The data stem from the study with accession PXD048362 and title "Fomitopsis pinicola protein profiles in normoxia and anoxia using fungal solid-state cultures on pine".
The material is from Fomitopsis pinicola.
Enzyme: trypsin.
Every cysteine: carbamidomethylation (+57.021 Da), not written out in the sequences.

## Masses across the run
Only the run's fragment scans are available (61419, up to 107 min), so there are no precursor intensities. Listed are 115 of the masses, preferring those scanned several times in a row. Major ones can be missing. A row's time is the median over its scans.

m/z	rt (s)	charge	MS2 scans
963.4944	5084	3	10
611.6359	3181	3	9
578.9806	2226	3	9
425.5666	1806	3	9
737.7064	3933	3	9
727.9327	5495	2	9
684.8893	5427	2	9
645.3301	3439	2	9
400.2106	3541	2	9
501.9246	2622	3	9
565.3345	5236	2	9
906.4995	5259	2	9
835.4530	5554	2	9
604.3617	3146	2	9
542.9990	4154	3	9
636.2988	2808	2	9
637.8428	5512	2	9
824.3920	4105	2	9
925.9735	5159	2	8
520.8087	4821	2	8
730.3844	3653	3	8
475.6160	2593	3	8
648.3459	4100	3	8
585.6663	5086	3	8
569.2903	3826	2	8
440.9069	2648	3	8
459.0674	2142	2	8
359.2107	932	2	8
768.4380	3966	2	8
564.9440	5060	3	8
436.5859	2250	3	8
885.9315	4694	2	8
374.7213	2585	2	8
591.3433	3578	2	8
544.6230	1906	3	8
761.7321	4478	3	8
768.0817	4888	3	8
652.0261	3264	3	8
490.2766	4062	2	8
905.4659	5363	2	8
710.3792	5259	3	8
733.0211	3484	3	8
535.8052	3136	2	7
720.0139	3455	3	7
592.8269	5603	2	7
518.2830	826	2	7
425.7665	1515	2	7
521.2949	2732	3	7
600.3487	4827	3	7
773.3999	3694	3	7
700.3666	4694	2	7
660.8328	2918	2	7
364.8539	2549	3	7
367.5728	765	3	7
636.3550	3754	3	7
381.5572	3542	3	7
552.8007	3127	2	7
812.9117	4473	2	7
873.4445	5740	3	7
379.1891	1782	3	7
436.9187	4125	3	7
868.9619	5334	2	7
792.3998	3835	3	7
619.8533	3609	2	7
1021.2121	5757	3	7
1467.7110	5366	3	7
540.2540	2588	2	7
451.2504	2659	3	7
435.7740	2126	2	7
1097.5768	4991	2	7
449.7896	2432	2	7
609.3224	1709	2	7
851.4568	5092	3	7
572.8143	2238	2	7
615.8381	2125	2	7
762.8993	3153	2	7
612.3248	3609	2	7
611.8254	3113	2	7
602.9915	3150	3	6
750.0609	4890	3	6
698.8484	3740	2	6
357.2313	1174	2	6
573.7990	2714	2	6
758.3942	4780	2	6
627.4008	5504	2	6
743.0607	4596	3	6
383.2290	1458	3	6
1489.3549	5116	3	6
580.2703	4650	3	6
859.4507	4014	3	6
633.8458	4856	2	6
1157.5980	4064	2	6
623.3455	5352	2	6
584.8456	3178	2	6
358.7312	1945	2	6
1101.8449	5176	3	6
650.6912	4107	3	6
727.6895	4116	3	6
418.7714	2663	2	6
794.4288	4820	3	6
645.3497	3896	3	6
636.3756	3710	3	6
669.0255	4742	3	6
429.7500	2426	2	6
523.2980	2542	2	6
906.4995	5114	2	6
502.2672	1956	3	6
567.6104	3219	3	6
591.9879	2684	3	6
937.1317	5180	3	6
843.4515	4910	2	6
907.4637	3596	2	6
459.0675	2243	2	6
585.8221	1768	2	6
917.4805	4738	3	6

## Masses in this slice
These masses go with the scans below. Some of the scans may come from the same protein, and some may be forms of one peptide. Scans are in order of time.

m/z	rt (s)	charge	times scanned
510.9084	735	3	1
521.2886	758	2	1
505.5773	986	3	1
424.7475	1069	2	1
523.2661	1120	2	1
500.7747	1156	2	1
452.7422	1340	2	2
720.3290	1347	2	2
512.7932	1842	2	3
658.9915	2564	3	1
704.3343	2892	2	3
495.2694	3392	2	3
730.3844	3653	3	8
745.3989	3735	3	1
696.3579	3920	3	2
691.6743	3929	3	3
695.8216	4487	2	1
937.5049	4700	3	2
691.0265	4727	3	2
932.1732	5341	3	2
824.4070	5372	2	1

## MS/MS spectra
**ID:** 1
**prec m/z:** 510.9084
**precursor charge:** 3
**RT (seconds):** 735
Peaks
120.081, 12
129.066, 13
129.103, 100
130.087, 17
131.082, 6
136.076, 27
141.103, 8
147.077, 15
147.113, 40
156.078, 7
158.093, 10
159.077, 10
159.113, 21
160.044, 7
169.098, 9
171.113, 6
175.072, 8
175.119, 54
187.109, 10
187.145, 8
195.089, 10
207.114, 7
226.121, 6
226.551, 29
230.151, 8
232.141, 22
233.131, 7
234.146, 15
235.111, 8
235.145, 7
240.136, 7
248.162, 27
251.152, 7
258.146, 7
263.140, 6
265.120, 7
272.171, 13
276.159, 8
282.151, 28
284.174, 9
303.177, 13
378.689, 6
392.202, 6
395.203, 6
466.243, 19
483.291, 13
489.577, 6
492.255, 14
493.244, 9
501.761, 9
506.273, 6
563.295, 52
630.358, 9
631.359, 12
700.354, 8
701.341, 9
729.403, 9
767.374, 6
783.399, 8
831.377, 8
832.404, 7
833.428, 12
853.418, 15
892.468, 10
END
Interpreted peaks: 175.119 y1; 563.295 y5; 282.151 y5++; 136.076 imm Y; 466.243 y4; 147.077 a2; 303.177 y3; 158.093 y1-NH3; 700.354 y6; 831.377 b8; 175.072 b2; 489.577 prec-CH4SO+++; 767.374 b8-CH4SO
Call: SSTGHTIM[Oxidation]HPYGAR (confidence 90%)

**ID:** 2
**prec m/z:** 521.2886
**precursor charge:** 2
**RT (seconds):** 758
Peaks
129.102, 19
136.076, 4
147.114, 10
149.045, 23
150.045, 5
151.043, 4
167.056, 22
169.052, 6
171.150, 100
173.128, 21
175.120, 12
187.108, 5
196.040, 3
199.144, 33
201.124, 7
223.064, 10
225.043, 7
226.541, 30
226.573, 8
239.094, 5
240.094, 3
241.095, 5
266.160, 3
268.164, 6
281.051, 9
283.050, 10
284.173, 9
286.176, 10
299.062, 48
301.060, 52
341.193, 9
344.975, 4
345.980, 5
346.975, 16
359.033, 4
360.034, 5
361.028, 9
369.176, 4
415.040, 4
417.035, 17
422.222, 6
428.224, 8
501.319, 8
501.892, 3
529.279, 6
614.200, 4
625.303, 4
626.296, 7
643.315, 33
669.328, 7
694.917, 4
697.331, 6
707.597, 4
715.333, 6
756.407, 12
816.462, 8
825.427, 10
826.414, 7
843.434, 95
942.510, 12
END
Interpreted peaks: 171.150 a2; 843.434 y8; 199.144 b2; 643.315 y6; 173.128 internal SI-CO; 129.102 y1-H2O; 942.510 y9; 756.407 y7; 286.176 b3; 147.114 y1; 825.427 y8-H2O; 341.193 y3; 284.173 y2; 428.224 y4; 826.414 y8-NH3; 201.124 internal SI; 626.296 y6-NH3; 422.222 y8++; 529.279 y5; 268.164 b3-H2O; 187.108 internal VS; 625.303 y6-H2O; 266.160 y2-H2O
Call: VVSINTSGHK (confidence 99%)

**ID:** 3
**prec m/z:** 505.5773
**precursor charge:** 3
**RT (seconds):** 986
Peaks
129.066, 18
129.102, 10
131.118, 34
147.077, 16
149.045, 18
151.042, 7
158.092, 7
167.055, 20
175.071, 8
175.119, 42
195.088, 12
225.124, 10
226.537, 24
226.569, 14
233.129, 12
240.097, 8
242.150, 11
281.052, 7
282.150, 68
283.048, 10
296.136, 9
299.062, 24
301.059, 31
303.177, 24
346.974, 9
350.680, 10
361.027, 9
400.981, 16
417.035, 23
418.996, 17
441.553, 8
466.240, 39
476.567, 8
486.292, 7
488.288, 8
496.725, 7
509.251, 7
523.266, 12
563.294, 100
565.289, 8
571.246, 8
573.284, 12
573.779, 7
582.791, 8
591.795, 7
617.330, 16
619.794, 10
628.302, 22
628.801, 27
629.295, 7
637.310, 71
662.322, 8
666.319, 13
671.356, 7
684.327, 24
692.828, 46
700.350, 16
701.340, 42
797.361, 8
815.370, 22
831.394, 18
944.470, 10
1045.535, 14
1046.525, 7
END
Relative to scan 1, this peptide measures about 15.99 Da lighter. Recurring here: that scan's b2, y1, y3, y4, y5, y5++ and y6. Shifted by that mass: that scan's b8 to 815.370.
Interpreted peaks: 563.294 y5; 282.150 y5++; 175.119 y1; 466.240 y4; 303.177 y3; 684.327 b7; 815.370 b8; 831.394 y7; 129.066 internal GA; 147.077 a2; 700.350 y6; 666.319 b7-H2O; 195.088 internal GH; 523.266 y9++; 944.470 y8; 350.680 y6++; 296.136 internal TGH; 582.791 y10-H2O++; 476.567 y13+++; 175.071 b2; 571.246 b6; 797.361 b8-H2O; 662.322 y12-NH3++; 158.092 y1-NH3; 591.795 y10++
Call: SSTGHTIMHPYGAR (confidence 99%)

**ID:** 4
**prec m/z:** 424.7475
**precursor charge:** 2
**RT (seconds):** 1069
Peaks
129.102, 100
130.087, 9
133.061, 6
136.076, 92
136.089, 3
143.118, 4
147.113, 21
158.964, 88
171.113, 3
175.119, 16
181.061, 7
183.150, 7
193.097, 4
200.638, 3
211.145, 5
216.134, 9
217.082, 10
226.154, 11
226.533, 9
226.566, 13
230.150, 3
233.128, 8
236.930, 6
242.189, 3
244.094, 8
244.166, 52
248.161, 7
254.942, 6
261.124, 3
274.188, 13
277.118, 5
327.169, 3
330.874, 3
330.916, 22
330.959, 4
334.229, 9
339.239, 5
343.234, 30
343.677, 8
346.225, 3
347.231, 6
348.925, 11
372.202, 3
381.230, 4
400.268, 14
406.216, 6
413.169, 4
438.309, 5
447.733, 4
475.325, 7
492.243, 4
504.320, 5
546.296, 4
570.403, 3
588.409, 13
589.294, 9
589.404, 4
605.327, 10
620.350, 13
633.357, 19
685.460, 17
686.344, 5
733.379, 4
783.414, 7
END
Interpreted peaks: 129.102 y1-H2O; 244.166 y2; 147.113 y1; 633.357 y5; 226.154 y2-H2O; 605.327 b5; 130.087 y1-NH3; 216.134 b2; 504.320 y4; 339.239 y3-H2O; 381.230 y6++; 492.243 b4; 327.169 b3-H2O
Call: SKEFLPK (confidence 99%)
Further peaks fit a co-eluting peptide: YPLKVTK (2+), giving 248.161 y2; 261.124 b2; 347.231 y3; 475.325 y4; 588.409 y5; 685.460 y6

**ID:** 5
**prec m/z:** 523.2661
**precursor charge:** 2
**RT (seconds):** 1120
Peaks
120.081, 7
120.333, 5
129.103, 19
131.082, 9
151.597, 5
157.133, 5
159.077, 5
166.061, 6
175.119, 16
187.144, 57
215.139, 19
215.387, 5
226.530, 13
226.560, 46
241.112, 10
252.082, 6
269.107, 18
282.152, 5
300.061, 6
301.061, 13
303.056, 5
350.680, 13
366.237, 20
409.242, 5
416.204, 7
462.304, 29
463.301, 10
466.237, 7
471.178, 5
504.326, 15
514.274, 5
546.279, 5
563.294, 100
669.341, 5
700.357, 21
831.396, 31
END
Compared with scan 3, the neutral mass is about 469.19 Da lighter. Recurring here: scan 3's y1, y4, y5, y5++, y6, y6++ and y7. Shifted by that mass: scan 3's b7 to 215.139 (b2 here).
Interpreted peaks: 563.294 y5; 187.144 a2; 831.396 y7; 700.357 y6; 215.139 b2; 269.107 internal MH; 175.119 y1; 350.680 y6++; 241.112 internal MH-CO; 466.237 y4; 416.204 y7++; 282.152 y5++
Call: TIMHPYGAR (confidence 99%)

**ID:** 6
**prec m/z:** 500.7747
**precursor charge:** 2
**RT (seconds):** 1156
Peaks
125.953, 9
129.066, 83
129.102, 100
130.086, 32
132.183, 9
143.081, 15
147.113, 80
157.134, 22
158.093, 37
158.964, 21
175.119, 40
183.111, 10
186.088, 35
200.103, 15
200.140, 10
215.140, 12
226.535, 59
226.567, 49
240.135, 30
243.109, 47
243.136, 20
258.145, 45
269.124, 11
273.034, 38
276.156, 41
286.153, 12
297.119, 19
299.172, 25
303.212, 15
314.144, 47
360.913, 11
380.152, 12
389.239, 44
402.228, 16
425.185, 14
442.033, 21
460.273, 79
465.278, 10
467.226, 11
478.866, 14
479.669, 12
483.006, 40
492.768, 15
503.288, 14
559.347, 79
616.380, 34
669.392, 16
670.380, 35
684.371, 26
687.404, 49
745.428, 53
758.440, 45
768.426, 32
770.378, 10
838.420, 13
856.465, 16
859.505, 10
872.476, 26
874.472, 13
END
Interpreted peaks: 129.102 y1-H2O; 129.066 b2; 147.113 y1; 559.347 y5; 460.273 y4; 687.404 y6; 314.144 b4; 243.109 b3; 758.440 y7; 258.145 y2-H2O; 389.239 y3; 276.156 y2; 158.093 internal AN-CO; 186.088 internal AN; 670.380 y6-NH3; 130.086 y1-NH3; 872.476 y8; 299.172 internal AQV; 243.136 internal LE; 297.119 b4-NH3; 669.392 y6-H2O; 200.103 internal AQ; 286.153 a4; 215.140 internal LE-CO
Call: GANAQVALEK (confidence 99%)

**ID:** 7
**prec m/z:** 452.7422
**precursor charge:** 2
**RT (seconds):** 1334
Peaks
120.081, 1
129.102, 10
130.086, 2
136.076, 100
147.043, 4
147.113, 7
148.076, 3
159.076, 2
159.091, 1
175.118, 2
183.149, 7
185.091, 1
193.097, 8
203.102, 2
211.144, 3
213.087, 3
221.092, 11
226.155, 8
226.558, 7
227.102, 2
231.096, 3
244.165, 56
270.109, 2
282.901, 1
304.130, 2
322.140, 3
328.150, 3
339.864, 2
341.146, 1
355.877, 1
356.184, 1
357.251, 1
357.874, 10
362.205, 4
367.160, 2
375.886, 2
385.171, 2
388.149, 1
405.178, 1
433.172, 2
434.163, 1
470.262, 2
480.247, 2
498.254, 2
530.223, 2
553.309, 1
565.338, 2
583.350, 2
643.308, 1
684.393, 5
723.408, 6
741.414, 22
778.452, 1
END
Interpreted peaks: 136.076 imm Y; 244.165 y2; 741.414 y7; 221.092 b2; 129.102 y1-H2O; 226.155 y2-H2O; 193.097 a2; 147.113 y1; 183.149 internal PI-CO; 723.408 y7-H2O; 684.393 y6; 362.205 y7-H2O++; 231.096 internal TE; 211.144 internal PI; 322.140 b3; 213.087 internal TE-H2O; 328.150 internal TEP; 203.102 internal TE-CO; 130.086 y1-NH3; 385.171 internal GTEP; 304.130 b3-H2O; 227.102 internal EP; 583.350 y5; 565.338 y5-H2O; 530.223 b5-H2O; 159.076 internal GT; 433.172 b4-H2O; 643.308 b6-H2O; 357.251 y3
Call: YGTEPIPK (confidence 99%)

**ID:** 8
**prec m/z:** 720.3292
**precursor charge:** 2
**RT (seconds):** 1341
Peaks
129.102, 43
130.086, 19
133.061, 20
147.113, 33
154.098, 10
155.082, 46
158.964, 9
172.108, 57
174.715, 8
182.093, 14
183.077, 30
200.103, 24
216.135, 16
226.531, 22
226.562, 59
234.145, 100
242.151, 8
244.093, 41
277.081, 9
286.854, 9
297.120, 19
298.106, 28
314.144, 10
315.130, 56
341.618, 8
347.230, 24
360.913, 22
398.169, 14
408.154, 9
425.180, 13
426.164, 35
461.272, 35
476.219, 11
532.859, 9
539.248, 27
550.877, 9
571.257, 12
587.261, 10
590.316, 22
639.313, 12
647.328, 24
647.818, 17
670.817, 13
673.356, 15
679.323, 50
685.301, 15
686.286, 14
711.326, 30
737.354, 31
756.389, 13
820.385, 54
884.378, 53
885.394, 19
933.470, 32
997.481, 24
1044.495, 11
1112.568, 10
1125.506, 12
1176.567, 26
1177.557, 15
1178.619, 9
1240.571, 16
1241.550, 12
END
Interpreted peaks: 234.145 y2; 172.108 a2; 315.130 b3; 820.385 y7-CH4SO; 884.378 y7; 129.102 y1-H2O; 244.093 internal DQ; 426.164 b4-NH3; 461.272 y4; 147.113 y1; 933.470 y8-CH4SO; 737.354 y6; 183.077 b2-NH3; 711.326 prec-H2O++; 298.106 b3-NH3; 539.248 b5-NH3; 997.481 y8; 347.230 y3; 200.103 b2; 590.316 y5; 297.120 b3-H2O; 130.086 y1-NH3; 1240.571 y10; 216.135 y2-H2O; 685.301 b6-H2O; 673.356 y6-CH4SO; 686.286 b6-NH3; 182.093 b2-H2O; 425.180 b4-H2O; 639.313 b6-CH4SO; 242.151 internal QL
Call: QADQLM[Oxidation]M[Oxidation]ENISK (confidence 99%)

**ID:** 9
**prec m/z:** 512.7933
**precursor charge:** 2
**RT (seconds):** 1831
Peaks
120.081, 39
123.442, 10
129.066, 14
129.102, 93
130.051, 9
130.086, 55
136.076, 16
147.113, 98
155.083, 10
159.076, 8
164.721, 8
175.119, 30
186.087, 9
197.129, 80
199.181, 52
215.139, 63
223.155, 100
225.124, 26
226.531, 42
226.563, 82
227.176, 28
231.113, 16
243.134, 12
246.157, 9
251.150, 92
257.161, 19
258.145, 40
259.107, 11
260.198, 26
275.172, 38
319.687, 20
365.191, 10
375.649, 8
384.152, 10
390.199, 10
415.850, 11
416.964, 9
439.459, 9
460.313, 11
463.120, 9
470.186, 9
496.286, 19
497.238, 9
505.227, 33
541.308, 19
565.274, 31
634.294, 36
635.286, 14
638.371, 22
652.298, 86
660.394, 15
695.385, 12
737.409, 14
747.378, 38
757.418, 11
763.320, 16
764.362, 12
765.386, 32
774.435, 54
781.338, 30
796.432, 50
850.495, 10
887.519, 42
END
Interpreted peaks: 223.155 a2; 147.113 y1; 129.102 y1-H2O; 251.150 b2; 652.298 b6; 130.086 y1-NH3; 774.435 y7; 199.181 internal LL-CO; 887.519 y8; 747.378 b7-H2O; 634.294 b6-H2O; 765.386 b7; 565.274 b5; 227.176 internal LL; 260.198 y2; 660.394 y6; 635.286 b6-NH3; 460.313 y4; 757.418 y7-NH3; 365.191 b3; 186.087 internal NA
Call: HLNAESLLK (confidence 99%)

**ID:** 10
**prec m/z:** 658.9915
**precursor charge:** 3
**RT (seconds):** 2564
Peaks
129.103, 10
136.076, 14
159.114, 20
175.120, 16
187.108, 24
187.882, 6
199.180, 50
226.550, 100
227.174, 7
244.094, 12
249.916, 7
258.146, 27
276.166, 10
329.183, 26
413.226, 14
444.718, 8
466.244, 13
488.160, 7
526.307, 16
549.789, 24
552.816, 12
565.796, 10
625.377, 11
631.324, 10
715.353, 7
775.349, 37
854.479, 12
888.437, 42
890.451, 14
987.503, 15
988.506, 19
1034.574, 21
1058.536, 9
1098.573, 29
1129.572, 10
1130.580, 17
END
Interpreted peaks: 199.180 a2; 1098.573 y9; 329.183 internal TQV; 549.789 y9++; 1034.574 y9-CH4SO; 175.120 y1; 526.307 y4; 413.226 y3; 136.076 imm Y; 854.479 y7; 625.377 y5; 631.324 y10++; 276.166 y2; 488.160 internal DQDE; 227.174 b2
Call: LIDQDEYPM[Oxidation]TQVIHTR (confidence 98%)

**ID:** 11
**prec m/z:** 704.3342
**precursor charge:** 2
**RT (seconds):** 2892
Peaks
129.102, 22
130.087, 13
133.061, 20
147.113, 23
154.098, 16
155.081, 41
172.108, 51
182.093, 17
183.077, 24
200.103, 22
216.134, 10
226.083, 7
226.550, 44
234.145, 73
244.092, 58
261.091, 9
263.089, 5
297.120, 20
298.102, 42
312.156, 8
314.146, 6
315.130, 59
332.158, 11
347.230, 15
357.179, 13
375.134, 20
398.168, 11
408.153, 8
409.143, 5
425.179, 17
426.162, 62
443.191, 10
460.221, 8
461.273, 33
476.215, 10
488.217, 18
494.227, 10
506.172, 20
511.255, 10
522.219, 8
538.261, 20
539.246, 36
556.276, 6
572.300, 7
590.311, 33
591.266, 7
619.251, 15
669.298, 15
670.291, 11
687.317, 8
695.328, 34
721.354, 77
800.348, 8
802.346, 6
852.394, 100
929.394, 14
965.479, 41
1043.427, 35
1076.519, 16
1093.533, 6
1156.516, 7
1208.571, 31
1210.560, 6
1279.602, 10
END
Against scan 8, this peptide measures about 31.99 Da lighter. Shared peaks include that scan's b2, b3, y1, y2, y3, y4 and y5. Moved by the same mass: that scan's y7 to 852.394, y8 to 965.479, y10 to 1208.571.
Interpreted peaks: 852.394 y7; 721.354 y6; 234.145 y2; 426.162 b4-NH3; 315.130 b3; 244.092 internal DQ; 172.108 a2; 298.102 b3-NH3; 965.479 y8; 539.246 b5-NH3; 1043.427 b9-H2O; 695.328 prec-H2O++; 590.311 y5; 461.273 y4; 1208.571 y10; 183.077 b2-NH3; 147.113 y1; 200.103 b2; 129.102 y1-H2O; 506.172 internal MMEN; 297.120 b3-H2O; 375.134 internal MEN; 538.261 b5-H2O; 488.217 internal DQLM; 425.179 b4-H2O; 182.093 b2-H2O; 1076.519 y9-NH3; 347.230 y3; 669.298 b6-H2O; 929.394 b8-H2O; 130.087 y1-NH3; 357.179 internal DQL; 670.291 b6-NH3; 216.134 y2-H2O; 443.191 b4; 1279.602 y11; 261.091 internal ME; 687.317 b6; 800.348 b7-H2O; 1156.516 b10-H2O; 572.300 y5-H2O; 556.276 b5; 1093.533 y9; 263.089 internal MM
Call: QADQLMMENISK (confidence 99%)

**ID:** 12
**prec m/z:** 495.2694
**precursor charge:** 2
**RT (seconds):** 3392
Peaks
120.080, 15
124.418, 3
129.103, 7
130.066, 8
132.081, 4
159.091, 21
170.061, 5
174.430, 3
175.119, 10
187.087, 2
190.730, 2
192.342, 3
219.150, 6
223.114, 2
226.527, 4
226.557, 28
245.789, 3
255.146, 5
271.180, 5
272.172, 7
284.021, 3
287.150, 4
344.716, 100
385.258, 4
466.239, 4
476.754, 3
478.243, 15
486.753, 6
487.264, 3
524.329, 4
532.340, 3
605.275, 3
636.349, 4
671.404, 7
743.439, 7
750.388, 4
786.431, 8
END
Interpreted peaks: 344.716 y5++; 159.091 imm W; 120.080 imm F; 175.119 y1; 786.431 y6-NH3; 272.172 y2; 671.404 y5-NH3; 486.753 prec-NH3++; 271.180 y4++; 255.146 y2-NH3; 385.258 y3; 524.329 y4-NH3; 605.275 b4
Call: WDFRIPR (confidence 99%)

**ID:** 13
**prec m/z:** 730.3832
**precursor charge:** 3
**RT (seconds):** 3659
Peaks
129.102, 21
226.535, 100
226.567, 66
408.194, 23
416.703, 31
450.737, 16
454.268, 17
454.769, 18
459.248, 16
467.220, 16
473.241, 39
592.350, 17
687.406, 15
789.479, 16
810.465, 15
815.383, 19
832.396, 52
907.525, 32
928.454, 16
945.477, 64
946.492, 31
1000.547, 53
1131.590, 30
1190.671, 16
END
Interpreted peaks: 945.477 b9; 1000.547 y10; 832.396 b8; 473.241 b9++; 416.703 b8++; 1131.590 y11; 408.194 b8-NH3++; 129.102 y1-H2O; 815.383 b8-NH3; 592.350 internal PGPNII; 928.454 b9-NH3; 467.220 b4; 687.406 y6
Call: SIHEPGPNIIMGANAQVALEK (confidence 90%)

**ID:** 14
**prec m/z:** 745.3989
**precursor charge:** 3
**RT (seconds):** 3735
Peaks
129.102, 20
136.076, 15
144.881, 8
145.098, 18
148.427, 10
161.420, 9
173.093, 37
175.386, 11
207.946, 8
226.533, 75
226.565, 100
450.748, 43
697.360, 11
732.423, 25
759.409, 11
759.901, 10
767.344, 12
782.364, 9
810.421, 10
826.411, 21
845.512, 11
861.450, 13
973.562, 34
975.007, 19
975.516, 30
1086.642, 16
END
Interpreted peaks: 173.093 b2; 973.562 y9; 975.516 y20++ isotope; 732.423 y7; 975.007 y20++; 145.098 a2; 1086.642 y10; 845.512 y8; 759.409 y15++
Call: TAIGTATTGSSEAIQLGGLAMKR (confidence 90%)

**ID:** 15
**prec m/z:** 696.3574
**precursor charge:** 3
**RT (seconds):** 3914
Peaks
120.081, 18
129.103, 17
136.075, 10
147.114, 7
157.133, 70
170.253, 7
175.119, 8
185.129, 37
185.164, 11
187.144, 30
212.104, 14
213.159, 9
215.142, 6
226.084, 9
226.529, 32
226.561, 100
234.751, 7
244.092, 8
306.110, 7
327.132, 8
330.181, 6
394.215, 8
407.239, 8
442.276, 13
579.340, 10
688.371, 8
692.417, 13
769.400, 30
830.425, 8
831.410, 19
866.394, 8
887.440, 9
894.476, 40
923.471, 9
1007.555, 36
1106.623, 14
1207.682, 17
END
Interpreted peaks: 157.133 a2; 894.476 y8; 185.129 b2; 1007.555 y9; 120.081 imm F; 1207.682 y11; 1106.623 y10; 692.417 y6; 442.276 y4; 185.164 internal VL-CO; 579.340 y5; 226.084 internal EN-H2O; 887.440 y16++; 213.159 internal VL; 830.425 y15++; 244.092 internal EN; 306.110 internal TGM[Oxidation]
Call: ALENTGM[Oxidation]FTVLSDIHRPVA (confidence 99%)

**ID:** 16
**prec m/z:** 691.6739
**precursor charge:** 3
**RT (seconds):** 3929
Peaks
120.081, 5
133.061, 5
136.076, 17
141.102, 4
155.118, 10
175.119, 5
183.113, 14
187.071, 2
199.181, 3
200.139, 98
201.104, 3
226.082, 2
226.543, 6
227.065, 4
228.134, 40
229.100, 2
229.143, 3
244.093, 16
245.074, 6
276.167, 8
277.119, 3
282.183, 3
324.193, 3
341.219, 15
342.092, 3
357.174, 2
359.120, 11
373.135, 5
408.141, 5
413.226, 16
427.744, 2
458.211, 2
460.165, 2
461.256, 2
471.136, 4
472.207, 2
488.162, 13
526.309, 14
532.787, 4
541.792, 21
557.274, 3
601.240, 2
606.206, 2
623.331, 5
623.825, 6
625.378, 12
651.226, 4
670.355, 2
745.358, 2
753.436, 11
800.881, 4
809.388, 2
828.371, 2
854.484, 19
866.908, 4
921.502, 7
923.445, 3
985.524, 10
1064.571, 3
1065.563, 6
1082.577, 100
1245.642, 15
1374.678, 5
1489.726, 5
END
Against scan 10, the neutral mass is about 98.05 Da heavier. Shared peaks include that scan's y1, y2, y3, y4, y5 and y7.
Interpreted peaks: 1082.577 y9; 200.139 a2; 228.134 b2; 541.792 y9++; 854.484 y7; 136.076 imm Y; 413.226 y3; 244.093 internal DQ; 1245.642 y10; 341.219 b3; 526.309 y4; 488.162 internal DQDE; 625.378 y5; 753.436 y6; 359.120 internal DQD; 985.524 y8; 276.167 y2; 408.141 internal DEY; 1374.678 y11; 373.135 internal QDE; 175.119 y1; 532.787 y9-H2O++; 866.908 y14++; 800.881 y13-NH3++; 557.274 internal PMTQV; 1064.571 y9-H2O; 201.104 internal PM-CO; 923.445 y15++; 324.193 b3-NH3; 472.207 internal IDQD; 828.371 b7; 670.355 internal PMTQVI; 809.388 y13++; 229.100 internal PM; 427.744 y7++; 745.358 y12++
Call: NLIDQDEYPMTQVIHTR (confidence 99%)

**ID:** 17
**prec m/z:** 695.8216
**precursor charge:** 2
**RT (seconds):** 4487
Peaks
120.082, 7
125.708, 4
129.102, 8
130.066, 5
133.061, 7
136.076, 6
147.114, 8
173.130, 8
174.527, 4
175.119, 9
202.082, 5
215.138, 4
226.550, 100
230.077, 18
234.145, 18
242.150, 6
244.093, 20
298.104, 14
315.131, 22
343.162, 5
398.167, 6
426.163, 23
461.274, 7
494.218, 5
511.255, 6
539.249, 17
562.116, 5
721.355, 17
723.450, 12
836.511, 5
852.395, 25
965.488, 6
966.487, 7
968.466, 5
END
Compared with scan 11, the neutral mass is about 17.03 Da lighter. Recurring here: scan 11's y1, y2, y4, y6, y7 and y8. Shifted by that mass: that scan's b3 to 298.104, b4 to 426.163, b5 to 539.249.
Interpreted peaks: 852.395 y7; 426.163 b4; 315.131 internal ADQ; 234.145 y2; 721.355 y6; 539.249 b5; 298.104 b3; 129.102 y1-H2O; 147.114 y1; 461.274 y4; 966.487 y8 isotope; 965.488 y8; 398.167 a4; 511.255 a5
Call: [Gln->pyro-Glu]-QADQLMMENISK (confidence 99%)

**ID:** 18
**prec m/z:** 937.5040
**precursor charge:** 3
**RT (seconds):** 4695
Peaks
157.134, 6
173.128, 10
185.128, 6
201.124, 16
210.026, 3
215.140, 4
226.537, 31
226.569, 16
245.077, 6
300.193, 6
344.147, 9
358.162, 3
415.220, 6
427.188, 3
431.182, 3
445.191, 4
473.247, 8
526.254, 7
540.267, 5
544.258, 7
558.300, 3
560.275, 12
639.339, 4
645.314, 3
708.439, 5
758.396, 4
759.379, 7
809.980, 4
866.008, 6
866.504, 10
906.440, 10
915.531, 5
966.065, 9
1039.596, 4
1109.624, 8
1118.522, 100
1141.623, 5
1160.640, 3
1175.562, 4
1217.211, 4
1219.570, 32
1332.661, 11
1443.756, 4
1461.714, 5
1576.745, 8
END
Interpreted peaks: 866.504 y16++ isotope; 966.065 y18++; 1109.624 y21-CH4SO++; 866.008 y16++; 157.134 a2; 185.128 b2; 708.439 y13++; 915.531 y17++; 1141.623 y21++; 1039.596 y19++; 1175.562 b11-H2O
Call: ALENTGM[Oxidation]FTVLSDIHRPVAGLLNVAR (confidence 90%)

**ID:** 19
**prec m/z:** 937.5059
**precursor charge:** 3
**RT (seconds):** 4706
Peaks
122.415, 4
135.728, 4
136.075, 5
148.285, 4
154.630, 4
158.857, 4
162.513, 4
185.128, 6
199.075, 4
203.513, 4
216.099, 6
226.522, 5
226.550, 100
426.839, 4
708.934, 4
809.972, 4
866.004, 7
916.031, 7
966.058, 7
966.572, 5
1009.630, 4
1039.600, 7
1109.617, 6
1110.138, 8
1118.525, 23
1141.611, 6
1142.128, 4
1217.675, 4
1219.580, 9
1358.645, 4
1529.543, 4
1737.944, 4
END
Same precursor as scan 18 and at about the same time. Recurring here: that scan's b2, y16++, y18++, y19++ and y21++.
Interpreted peaks: 1039.600 y19++; 966.058 y18++; 866.004 y16++; 185.128 b2; 1141.611 y21++; 1109.617 y21-CH4SO++; 1009.630 y10
Call: ALENTGM[Oxidation]FTVLSDIHRPVAGLLNVAR (confidence 60%)

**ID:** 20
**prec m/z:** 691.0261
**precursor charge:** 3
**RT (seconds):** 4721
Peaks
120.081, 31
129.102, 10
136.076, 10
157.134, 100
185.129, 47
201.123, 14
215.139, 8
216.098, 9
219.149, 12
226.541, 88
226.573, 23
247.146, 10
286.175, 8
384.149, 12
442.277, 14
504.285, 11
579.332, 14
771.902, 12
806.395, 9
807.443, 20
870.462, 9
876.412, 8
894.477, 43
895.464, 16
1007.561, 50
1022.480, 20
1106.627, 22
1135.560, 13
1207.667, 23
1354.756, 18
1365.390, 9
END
Against scan 15, the neutral mass is about 15.99 Da lighter. The peaks in common include scan 15's b2, y4, y5, y8, y9, y10 and y11.
Interpreted peaks: 157.134 a2; 1007.561 y9; 185.129 b2; 894.477 y8; 120.081 imm F; 1207.667 y11; 1106.627 y10; 807.443 y7; 1354.756 y12; 579.332 y5; 201.123 internal TV; 442.277 y4; 771.902 y14++; 504.285 y9++; 216.098 internal NT; 806.395 b15-H2O++; 286.175 y3
Call: ALENTGMFTVLSDIHRPVA (confidence 99%)

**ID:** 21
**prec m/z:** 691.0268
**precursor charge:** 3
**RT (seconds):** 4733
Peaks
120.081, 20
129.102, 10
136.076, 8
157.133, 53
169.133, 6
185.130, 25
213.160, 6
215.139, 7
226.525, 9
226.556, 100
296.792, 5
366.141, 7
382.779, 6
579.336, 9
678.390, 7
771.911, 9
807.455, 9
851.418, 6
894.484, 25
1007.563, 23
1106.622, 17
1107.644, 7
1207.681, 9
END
Same precursor as scan 20 and at about the same time. Recurring here: that scan's b2, y5, y7, y8, y9, y10, y11 and y14++.
Interpreted peaks: 157.133 a2; 185.130 b2; 894.484 y8; 1007.563 y9; 120.081 imm F; 1106.622 y10; 1207.681 y11; 807.455 y7; 579.336 y5; 771.911 y14++; 213.160 internal VL
Call: ALENTGMFTVLSDIHRPVA (confidence 90%)

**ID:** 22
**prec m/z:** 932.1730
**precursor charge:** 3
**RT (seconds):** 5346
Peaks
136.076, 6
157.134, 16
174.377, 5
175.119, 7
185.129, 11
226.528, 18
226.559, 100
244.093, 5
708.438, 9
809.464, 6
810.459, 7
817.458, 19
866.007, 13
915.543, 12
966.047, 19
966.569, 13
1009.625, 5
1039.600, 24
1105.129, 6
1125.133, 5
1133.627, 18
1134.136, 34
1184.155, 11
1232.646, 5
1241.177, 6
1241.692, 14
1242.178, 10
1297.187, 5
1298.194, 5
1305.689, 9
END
Relative to scan 18, the neutral mass is about 15.99 Da lighter. The peaks in common include that scan's b2, y13++, y16++, y17++ and y19++. Moved by the same mass, divided by the ion's charge: that scan's y21++ to 1133.627.
Interpreted peaks: 1134.136 y21++ isotope; 1039.600 y19++; 1133.627 y21++; 157.134 a2; 866.007 y16++; 915.543 y17++; 1184.155 y22++; 185.129 b2; 1305.689 y24++; 708.438 y13++; 175.119 y1; 809.464 y15++; 1105.129 y20++; 1241.177 y23++; 1232.646 y23-NH3++; 1009.625 y10; 244.093 internal EN; 1125.133 y21-NH3++; 1297.187 y24-NH3++
Call: ALENTGMFTVLSDIHRPVAGLLNVAR (confidence 99%)

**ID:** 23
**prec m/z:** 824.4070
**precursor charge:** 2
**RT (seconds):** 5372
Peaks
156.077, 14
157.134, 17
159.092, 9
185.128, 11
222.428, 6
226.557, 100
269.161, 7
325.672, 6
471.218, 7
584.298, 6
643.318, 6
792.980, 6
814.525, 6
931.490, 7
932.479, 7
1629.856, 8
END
Relative to scan 20, the neutral mass is about 423.26 Da lighter. Shared peaks include scan 20's b2. Moved by the same mass: scan 20's y5 to 156.077 (y1 here), y8 to 471.218 (y4 here), y9 to 584.298 (y5 here), y12 to 931.490 (y8 here).
Interpreted peaks: 157.134 a2; 156.077 y1; 185.128 b2; 471.218 y4; 931.490 y8; 269.161 y2; 584.298 y5
Call: ALENTGMFTVLSDIH (confidence 90%)

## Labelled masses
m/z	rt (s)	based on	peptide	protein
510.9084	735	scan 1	SSTGHTIM[Oxidation]HPYGAR	Glutamate decarboxylase (S8ESI2)
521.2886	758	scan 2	VVSINTSGHK	Glutamate decarboxylase (S8ESI2)
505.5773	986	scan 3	SSTGHTIMHPYGAR	Glutamate decarboxylase (S8ESI2)
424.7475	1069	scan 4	SKEFLPK	Glutamate decarboxylase (S8ESI2)
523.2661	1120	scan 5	TIMHPYGAR	Glutamate decarboxylase (S8ESI2)
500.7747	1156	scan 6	GANAQVALEK	Glutamate decarboxylase (S8ESI2)
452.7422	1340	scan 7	YGTEPIPK	Glutamate decarboxylase (S8ESI2)
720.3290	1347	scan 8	QADQLM[Oxidation]M[Oxidation]ENISK	Glutamate decarboxylase (S8ESI2)
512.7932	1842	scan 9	HLNAESLLK	Glutamate decarboxylase (S8ESI2)
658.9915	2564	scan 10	LIDQDEYPM[Oxidation]TQVIHTR	Glutamate decarboxylase (S8ESI2)
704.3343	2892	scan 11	QADQLMMENISK	Glutamate decarboxylase (S8ESI2)
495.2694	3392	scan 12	WDFRIPR	Glutamate decarboxylase (S8ESI2)
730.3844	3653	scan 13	SIHEPGPNIIMGANAQVALEK	Glutamate decarboxylase (S8ESI2)
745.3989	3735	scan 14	TAIGTATTGSSEAIQLGGLAMKR	Glutamate decarboxylase (S8ESI2)
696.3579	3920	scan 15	ALENTGM[Oxidation]FTVLSDIHRPVA	Glutamate decarboxylase (S8ESI2)
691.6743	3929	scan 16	NLIDQDEYPMTQVIHTR	Glutamate decarboxylase (S8ESI2)
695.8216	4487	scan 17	[Gln->pyro-Glu]-QADQLMMENISK	Glutamate decarboxylase (S8ESI2)
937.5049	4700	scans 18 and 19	ALENTGM[Oxidation]FTVLSDIHRPVAGLLNVAR	Glutamate decarboxylase (S8ESI2)
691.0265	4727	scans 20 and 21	ALENTGMFTVLSDIHRPVA	Glutamate decarboxylase (S8ESI2)
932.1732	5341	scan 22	ALENTGMFTVLSDIHRPVAGLLNVAR	Glutamate decarboxylase (S8ESI2)
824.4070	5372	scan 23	ALENTGMFTVLSDIH	Glutamate decarboxylase (S8ESI2)

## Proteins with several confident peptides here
- Scans 1, 2, 3, 4, 5, 6, 7, 8, 9, 10, 11, 12, 13, 14, 15, 16, 17, 18, 20, 21, 22 and 23: 16 peptides of Glutamate decarboxylase (FOMPIDRAFT_1056929, S8ESI2, Fomitopsis schrenkii). These scans cover residues 6-14, 27-48, 90-118, 134-156, 168-188, 281-297, 312-318 and 377-402 of its 535 residues. Scan 19 may belong here too.